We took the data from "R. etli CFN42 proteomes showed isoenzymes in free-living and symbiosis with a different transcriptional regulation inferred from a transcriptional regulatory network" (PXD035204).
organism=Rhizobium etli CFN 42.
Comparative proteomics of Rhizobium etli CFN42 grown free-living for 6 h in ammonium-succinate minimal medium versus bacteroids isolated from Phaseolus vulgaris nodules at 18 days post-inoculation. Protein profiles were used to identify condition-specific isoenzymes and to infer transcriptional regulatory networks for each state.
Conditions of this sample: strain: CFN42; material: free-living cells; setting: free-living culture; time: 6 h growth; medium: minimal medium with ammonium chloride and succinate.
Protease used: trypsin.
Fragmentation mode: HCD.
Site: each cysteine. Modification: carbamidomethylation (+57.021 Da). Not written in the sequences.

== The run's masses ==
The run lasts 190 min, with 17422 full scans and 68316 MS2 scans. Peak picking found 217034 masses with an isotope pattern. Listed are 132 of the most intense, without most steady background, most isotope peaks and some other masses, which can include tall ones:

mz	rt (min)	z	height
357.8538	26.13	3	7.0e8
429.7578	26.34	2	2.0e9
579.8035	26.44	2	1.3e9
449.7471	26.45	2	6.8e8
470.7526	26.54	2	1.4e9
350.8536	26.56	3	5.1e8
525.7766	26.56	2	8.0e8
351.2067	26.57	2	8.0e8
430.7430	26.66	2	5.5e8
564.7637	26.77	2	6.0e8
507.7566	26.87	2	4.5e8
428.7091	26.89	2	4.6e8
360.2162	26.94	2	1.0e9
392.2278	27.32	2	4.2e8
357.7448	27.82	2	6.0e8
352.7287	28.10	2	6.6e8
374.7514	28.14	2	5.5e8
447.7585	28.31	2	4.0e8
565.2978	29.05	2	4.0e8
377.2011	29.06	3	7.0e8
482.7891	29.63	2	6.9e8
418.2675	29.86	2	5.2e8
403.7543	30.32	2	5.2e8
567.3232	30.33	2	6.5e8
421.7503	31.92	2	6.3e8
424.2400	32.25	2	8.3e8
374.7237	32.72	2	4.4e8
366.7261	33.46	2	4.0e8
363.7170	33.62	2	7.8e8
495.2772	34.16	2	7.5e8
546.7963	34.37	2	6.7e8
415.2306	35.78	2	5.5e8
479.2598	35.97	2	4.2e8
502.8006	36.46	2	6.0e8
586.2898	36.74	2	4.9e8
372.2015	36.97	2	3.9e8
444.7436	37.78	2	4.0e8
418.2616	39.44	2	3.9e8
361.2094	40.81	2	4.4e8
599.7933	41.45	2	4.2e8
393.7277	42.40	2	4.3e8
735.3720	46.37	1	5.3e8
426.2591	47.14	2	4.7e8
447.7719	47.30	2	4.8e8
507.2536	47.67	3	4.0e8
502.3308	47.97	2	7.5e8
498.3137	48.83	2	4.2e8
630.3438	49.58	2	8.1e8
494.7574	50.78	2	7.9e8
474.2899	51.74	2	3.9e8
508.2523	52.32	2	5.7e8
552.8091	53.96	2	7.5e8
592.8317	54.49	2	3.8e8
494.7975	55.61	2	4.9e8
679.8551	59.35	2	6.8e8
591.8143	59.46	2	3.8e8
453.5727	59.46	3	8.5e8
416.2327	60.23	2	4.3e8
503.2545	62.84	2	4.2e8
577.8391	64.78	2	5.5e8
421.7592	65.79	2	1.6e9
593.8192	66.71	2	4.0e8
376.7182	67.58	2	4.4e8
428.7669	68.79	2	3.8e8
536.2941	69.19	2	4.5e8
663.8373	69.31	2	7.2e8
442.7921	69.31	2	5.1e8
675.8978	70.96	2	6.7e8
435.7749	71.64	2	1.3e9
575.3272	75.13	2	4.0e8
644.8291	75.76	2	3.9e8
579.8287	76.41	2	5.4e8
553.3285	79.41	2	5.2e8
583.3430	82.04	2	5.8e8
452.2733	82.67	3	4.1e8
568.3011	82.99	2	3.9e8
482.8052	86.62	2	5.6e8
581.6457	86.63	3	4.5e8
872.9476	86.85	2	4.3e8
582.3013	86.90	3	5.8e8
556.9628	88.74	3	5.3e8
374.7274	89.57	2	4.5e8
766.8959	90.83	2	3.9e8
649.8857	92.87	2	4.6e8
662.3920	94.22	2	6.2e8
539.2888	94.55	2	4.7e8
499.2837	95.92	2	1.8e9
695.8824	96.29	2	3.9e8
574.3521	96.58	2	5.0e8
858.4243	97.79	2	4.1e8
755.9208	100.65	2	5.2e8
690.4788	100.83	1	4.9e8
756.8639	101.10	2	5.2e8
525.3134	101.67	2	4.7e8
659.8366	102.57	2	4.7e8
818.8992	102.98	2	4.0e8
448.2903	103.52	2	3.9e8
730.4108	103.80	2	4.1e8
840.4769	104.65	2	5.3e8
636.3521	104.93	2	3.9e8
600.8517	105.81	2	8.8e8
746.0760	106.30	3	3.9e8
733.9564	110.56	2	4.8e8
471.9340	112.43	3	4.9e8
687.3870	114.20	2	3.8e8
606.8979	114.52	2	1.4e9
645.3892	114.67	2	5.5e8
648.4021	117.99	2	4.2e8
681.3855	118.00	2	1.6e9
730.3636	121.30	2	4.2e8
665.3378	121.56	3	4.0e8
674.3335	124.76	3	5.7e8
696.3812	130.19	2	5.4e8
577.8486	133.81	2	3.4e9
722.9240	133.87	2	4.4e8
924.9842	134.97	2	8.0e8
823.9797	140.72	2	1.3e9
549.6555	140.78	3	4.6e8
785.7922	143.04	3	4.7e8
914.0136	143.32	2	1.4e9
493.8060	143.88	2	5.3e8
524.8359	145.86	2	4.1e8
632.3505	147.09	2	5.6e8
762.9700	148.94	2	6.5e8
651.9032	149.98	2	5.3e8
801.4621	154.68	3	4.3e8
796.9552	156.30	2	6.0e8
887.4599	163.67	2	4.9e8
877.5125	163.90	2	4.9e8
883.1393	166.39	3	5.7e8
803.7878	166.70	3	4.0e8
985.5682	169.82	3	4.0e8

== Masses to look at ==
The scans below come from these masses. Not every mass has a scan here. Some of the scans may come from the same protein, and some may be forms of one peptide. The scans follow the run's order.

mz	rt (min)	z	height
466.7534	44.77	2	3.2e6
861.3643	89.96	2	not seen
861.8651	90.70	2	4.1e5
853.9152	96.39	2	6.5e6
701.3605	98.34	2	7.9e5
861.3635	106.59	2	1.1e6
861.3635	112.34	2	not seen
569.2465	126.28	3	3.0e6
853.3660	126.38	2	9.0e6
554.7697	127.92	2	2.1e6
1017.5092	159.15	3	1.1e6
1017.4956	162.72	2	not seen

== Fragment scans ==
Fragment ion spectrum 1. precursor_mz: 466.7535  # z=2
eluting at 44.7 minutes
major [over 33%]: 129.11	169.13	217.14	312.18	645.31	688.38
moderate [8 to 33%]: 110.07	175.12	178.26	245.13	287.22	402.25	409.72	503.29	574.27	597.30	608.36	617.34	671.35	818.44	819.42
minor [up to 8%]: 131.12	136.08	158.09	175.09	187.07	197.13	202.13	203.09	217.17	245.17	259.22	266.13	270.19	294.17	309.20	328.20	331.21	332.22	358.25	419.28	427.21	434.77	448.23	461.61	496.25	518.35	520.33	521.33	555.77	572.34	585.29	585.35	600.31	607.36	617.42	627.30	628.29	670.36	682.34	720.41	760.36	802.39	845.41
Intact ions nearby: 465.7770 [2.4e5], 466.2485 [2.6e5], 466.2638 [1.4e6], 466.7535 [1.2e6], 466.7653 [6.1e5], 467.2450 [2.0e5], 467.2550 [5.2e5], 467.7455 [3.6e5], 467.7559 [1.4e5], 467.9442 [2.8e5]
Assignments: 175.12 y1 +R, 331.21 y3 +GV, 402.25 y4 +A, 503.29 y5 +T, 617.34 y6 +N, 688.38 y7 +A, 819.42 y8 +M, 245.13 b2 +LM, 158.09 y1-17, 600.31 y6-17, 670.36 y7-18, 671.35 y7-17, 802.39 y8-17, 217.14 a2
Assignment: LMANTAGVR (0.99)
Protein: Inositol-1-monophosphatase (suhBb, Q2K236)

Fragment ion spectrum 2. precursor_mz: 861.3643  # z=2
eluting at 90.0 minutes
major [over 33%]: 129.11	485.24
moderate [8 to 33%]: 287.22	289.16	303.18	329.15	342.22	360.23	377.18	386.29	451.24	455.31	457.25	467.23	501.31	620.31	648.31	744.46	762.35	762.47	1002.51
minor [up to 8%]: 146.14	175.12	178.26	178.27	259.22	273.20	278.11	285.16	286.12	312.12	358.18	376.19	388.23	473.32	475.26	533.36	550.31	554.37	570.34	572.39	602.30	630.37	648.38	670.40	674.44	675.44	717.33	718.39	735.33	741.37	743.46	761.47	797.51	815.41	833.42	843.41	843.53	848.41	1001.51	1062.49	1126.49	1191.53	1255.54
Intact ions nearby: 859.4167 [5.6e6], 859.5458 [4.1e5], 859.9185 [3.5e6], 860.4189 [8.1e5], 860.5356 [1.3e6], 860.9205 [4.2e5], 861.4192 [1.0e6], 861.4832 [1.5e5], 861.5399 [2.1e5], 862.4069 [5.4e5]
Assignments: 175.12 y1 +R, 735.33 y6, 848.41 y7 +L, 1126.49 y9 +M[Oxidation]M, 1255.54 y10 +E, 1062.49 y9-64, 1191.53 y10-64, 286.12 b3-18
Assignment: MTAYEM[Oxidation]MLSESQER (0.45) or MTAYEMM[Oxidation]LSESQER (0.40)
Protein: Phosphoribosylformylglycinamidine synthase subunit PurL (purL, Q2K7X0)

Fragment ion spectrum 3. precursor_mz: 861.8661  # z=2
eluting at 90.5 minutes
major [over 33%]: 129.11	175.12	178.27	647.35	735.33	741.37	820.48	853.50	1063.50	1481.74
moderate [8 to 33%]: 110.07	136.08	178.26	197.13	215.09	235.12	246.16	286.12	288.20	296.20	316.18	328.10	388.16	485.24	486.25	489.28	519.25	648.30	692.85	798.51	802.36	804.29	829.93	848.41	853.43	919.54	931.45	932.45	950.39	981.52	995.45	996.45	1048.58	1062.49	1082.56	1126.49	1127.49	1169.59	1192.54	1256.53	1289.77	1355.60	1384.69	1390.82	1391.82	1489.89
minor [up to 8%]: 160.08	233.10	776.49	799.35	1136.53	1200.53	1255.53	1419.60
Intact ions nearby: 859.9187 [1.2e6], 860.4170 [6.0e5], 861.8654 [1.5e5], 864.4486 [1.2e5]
Assignments: 175.12 y1 +R, 519.25 y4 +SQE, 648.30 y5 +E, 735.33 y6 +S, 848.41 y7 +L, 995.45 y8 +M[Oxidation], 1126.49 y9 +M, 1255.53 y10 +E, 233.10 b2 +MT, 931.45 y8-64, 1062.49 y9-64, 215.09 b2-18, 286.12 b3-18, 136.08 immonium Y, 932.45 y8-64 iso1, 996.45 y8 iso1, 1063.50 y9-64 iso1, 1127.49 y9 iso1, 1256.53 y10 iso1
Assignment: MTAYEMM[Oxidation]LSESQER via the M+1 peak (0.95)
Protein: Phosphoribosylformylglycinamidine synthase subunit PurL (purL, Q2K7X0)

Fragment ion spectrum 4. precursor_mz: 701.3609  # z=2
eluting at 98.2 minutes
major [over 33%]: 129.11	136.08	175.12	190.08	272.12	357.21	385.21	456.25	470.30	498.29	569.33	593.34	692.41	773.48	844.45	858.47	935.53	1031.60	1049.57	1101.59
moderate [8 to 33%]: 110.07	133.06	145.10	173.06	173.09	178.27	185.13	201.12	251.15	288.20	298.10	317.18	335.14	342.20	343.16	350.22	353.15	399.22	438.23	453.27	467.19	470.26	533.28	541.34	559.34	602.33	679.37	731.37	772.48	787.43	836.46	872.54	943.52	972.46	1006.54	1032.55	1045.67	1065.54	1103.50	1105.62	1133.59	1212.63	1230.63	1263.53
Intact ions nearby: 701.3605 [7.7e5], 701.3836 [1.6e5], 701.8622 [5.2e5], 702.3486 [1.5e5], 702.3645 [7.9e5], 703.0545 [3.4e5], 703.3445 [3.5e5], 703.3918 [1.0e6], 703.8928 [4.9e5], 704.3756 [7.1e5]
Assignments: 133.06 y1 +N, 190.08 y2 +G, 353.15 y3 +Y, 467.19 y5 +GG, 251.15 b2 +HL, 350.22 b3 +V, 593.34 b6 +SGV, 692.41 b7 +V, 836.46 b9 +SG, 935.53 b10 +V, 1049.57 b12 +GG, 173.06 y2-17, 335.14 y3-18, 357.21 internal LVSG, 110.07 immonium H, 136.08 immonium Y
Assignment: HLVSGVVSGVGGYGN (0.99)
Protein: Phosphoribosylformylglycinamidine synthase subunit PurL (purL, Q2K7X0)

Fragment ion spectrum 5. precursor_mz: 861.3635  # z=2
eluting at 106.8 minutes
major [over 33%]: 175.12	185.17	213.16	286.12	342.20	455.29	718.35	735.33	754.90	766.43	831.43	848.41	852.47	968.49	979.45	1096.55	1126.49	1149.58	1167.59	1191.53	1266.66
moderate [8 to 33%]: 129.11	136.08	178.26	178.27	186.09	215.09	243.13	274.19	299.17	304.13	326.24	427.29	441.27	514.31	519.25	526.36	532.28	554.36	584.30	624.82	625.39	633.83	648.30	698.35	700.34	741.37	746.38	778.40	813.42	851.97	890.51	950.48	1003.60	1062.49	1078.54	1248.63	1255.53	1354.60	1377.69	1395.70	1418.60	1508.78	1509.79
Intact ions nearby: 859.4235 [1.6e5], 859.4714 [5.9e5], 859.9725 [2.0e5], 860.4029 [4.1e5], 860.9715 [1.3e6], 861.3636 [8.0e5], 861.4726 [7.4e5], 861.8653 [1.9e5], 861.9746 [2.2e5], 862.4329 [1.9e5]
Assignments: 175.12 y1 +R, 519.25 y4 +SQE, 648.30 y5 +E, 735.33 y6 +S, 848.41 y7 +L, 979.45 y8 +M, 1126.49 y9 +M[Oxidation], 1255.53 y10 +E, 1418.60 y11 +Y, 304.13 b3 +MTA, 1062.49 y9-64, 1191.53 y10-64, 1354.60 y11-64, 215.09 b2-18, 286.12 b3-18, 136.08 immonium Y
Assignment: MTAYEM[Oxidation]MLSESQER (0.98)
Protein: Phosphoribosylformylglycinamidine synthase subunit PurL (purL, Q2K7X0)

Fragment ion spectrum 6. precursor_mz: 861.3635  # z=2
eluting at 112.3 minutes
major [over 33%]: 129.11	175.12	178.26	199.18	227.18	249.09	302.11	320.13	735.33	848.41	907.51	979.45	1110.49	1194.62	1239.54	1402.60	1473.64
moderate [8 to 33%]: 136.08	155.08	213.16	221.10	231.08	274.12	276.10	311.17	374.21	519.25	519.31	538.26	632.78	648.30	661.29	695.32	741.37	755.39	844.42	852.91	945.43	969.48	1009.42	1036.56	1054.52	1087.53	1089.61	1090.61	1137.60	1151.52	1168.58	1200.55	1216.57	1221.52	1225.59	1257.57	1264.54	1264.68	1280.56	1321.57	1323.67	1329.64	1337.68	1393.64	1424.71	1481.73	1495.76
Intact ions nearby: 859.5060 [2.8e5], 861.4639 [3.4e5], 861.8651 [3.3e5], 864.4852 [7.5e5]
Same precursor as scan 5, but 6 min later. A modification may sit on another residue here, which would move the fragments between the two sites. Recurring here: scan 5's y1, y4, y5, y6, y7 and y8.
Assignments: 175.12 y1 +R, 519.25 y4 +SQE, 648.30 y5 +E, 735.33 y6 +S, 848.41 y7 +L, 979.45 y8 +M, 1110.49 y9 +M, 1239.54 y10 +E, 1402.60 y11 +Y, 1473.64 y12 +A, 249.09 b2 +M[Oxidation]T, 320.13 b3 +A, 1221.52 y10-18, 231.08 b2-18, 302.11 b3-18, 221.10 a2, 136.08 immonium Y
Assignment: M[Oxidation]TAYEMMLSESQER (0.99)
Protein: Phosphoribosylformylglycinamidine synthase subunit PurL (purL, Q2K7X0)

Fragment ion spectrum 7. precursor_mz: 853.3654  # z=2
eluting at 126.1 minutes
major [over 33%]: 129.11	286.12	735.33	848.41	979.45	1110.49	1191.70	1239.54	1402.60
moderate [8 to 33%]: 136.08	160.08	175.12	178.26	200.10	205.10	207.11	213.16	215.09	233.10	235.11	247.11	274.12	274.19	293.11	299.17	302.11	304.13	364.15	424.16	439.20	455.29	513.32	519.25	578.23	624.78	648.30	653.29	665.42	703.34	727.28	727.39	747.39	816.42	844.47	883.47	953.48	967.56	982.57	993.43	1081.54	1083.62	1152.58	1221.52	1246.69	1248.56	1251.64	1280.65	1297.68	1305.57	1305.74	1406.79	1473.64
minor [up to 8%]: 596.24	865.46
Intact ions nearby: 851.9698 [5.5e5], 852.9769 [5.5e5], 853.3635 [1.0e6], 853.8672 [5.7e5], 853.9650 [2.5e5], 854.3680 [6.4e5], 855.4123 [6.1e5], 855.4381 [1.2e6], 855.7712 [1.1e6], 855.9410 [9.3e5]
Against scan 5, the neutral mass is about 16.00 Da lighter. Shared peaks include scan 5's b3, y1, y4, y5, y6, y7 and y8. Moved by the same mass: scan 5's y9 to 1110.49, y10 to 1239.54, y11 to 1402.60.
Assignments: 175.12 y1 +R, 519.25 y4 +SQE, 648.30 y5 +E, 735.33 y6 +S, 848.41 y7 +L, 979.45 y8 +M, 1110.49 y9 +M, 1239.54 y10 +E, 1402.60 y11 +Y, 1473.64 y12 +A, 233.10 b2 +MT, 304.13 b3 +A, 596.24 b5 +YE, 727.28 b6 +M, 1221.52 y10-18, 215.09 b2-18, 286.12 b3-18, 578.23 b5-18, 205.10 a2, 207.11 internal AY-28, 235.11 internal AY, 293.11 internal YE, 364.15 internal AYE, 424.16 internal YEM, 136.08 immonium Y
Assignment: MTAYEMMLSESQER (0.99)
Protein: Phosphoribosylformylglycinamidine synthase subunit PurL (purL, Q2K7X0)

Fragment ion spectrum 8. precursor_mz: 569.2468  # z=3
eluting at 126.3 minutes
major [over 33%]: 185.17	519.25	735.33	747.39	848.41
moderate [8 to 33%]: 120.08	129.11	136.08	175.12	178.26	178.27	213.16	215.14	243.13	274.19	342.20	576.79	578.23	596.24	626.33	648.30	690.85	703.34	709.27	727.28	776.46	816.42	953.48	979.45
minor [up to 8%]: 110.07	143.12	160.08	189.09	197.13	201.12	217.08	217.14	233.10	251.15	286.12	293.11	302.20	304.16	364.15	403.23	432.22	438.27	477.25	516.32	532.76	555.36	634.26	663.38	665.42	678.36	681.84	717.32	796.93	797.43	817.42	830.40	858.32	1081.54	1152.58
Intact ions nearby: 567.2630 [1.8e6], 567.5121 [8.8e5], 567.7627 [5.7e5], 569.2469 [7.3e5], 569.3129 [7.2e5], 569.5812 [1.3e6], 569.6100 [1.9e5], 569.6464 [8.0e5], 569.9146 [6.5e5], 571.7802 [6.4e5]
Same neutral mass as scan 7, in a different charge state and at about the same time. The peaks in common include that scan's b5, b6, y1, y4, y5, y6, y7 and y8.
Assignments: 175.12 y1 +R, 304.16 y2 +E, 432.22 y3 +Q, 519.25 y4 +S, 648.30 y5 +E, 735.33 y6 +S, 848.41 y7 +L, 979.45 y8 +M, 233.10 b2 +MT, 596.24 b5 +AYE, 727.28 b6 +M, 858.32 b7 +M, 717.32 y6-18, 830.40 y7-18, 286.12 b3-18, 578.23 b5-18, 709.27 b6-18, 364.15 internal AYE, 136.08 immonium Y
Assignment: MTAYEMMLSESQER (0.99)
Protein: Phosphoribosylformylglycinamidine synthase subunit PurL (purL, Q2K7X0)

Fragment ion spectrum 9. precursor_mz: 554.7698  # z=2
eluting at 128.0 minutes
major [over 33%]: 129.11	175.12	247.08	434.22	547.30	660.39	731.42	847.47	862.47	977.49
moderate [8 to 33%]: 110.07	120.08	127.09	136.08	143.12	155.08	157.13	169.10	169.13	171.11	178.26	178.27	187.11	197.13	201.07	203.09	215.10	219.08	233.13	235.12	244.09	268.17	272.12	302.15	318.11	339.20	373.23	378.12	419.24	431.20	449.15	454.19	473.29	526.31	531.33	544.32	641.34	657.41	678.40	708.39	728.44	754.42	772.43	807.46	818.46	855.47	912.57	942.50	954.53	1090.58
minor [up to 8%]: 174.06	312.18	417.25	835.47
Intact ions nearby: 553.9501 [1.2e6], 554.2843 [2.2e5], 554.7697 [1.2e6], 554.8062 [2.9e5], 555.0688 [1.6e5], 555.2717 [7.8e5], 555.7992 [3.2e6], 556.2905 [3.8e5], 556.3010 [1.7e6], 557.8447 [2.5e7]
Assignments: 175.12 y1 +R, 434.22 y3 +CV, 547.30 y4 +L, 660.39 y5 +L, 731.42 y6 +A, 862.47 y7 +M, 977.49 y8 +D, 247.08 b2 +MD, 378.12 b3 +M, 449.15 b4 +A, 219.08 a2, 203.09 internal MA, 318.11 internal DMA, 431.20 internal DMAL
Assignment: MDMALLCVR (0.99)
Protein: Probable nucleotidyltransferase protein (RHE_CH00028, Q2KE75)

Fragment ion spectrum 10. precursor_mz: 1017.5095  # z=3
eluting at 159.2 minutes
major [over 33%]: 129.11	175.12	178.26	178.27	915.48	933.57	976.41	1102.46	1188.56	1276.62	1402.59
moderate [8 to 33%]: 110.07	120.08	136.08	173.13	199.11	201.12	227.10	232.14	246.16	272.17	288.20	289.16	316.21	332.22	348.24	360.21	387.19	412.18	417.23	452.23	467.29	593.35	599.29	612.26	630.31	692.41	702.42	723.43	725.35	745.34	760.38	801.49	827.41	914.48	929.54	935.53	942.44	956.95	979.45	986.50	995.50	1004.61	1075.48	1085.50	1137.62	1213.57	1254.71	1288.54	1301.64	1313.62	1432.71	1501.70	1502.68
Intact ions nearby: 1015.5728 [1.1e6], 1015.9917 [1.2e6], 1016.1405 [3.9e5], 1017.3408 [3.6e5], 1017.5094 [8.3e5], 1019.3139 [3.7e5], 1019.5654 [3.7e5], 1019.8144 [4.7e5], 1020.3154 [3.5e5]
Assignments: 175.12 y1 +R, 246.16 y2 +A, 979.45 y9, 1276.62 y12 +PTV, 1432.71 y14 +GV, 593.35 b6, 692.41 b7 +V, 935.53 b10 +SGV, 986.50 b21(2+), 110.07 immonium H, 120.08 immonium F, 136.08 immonium Y
Assignment: HLVSGVVSGVGGYGNSFGVPTVGGEVEFDAR via the M+1 peak (0.90)
Protein: Phosphoribosylformylglycinamidine synthase subunit PurL (purL, Q2K7X0)

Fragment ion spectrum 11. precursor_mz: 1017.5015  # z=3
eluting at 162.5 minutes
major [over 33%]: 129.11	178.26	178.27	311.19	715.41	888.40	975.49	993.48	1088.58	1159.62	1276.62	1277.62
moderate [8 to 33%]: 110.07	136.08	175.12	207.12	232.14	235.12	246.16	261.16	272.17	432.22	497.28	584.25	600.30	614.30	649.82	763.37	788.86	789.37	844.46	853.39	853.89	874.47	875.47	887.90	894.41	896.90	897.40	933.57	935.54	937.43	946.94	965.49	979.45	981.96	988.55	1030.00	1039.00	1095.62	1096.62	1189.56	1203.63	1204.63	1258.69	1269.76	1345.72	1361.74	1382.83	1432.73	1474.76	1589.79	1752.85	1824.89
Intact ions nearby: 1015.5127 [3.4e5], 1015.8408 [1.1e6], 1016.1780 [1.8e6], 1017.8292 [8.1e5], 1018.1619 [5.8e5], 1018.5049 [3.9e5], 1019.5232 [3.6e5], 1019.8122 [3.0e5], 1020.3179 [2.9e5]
Assignments: 175.12 y1 +R, 246.16 y2 +A, 979.45 y9, 1276.62 y12 +PTV, 935.54 b10, 110.07 immonium H, 136.08 immonium Y, 1277.62 y12 iso1
Assignment: HLVSGVVSGVGGYGN[Deamidated]SFGVPTVGGEVEFDAR (0.60)
Protein: Phosphoribosylformylglycinamidine synthase subunit PurL (purL, Q2K7X0), if the peptide is right

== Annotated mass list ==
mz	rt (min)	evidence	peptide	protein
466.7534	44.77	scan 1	LMANTAGVR	suhBb
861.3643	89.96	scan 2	MTAYEM[Oxidation]MLSESQER (site uncertain)	purL
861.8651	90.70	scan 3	MTAYEMM[Oxidation]LSESQER via the M+1 peak	purL
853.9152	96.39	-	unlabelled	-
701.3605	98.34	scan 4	HLVSGVVSGVGGYGN	purL
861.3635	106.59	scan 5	MTAYEM[Oxidation]MLSESQER	purL
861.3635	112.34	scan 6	M[Oxidation]TAYEMMLSESQER	purL
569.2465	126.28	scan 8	MTAYEMMLSESQER	purL
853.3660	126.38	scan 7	MTAYEMMLSESQER	purL
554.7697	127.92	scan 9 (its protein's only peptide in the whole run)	MDMALLCVR	Probable nucleotidyltransferase protein (Q2KE75) (rests on one peptide)
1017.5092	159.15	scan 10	HLVSGVVSGVGGYGNSFGVPTVGGEVEFDAR via the M+1 peak	purL
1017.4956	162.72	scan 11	HLVSGVVSGVGGYGN[Deamidated]SFGVPTVGGEVEFDAR (uncertain)	purL, if the peptide is right

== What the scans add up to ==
- Scans 2, 3, 4, 5, 6, 7, 8 and 10: 3 peptides of Phosphoribosylformylglycinamidine synthase subunit PurL (purL, Q2K7X0). These scans cover residues 145-175 and 304-317 of its 743 residues. Scan 11 may belong here too.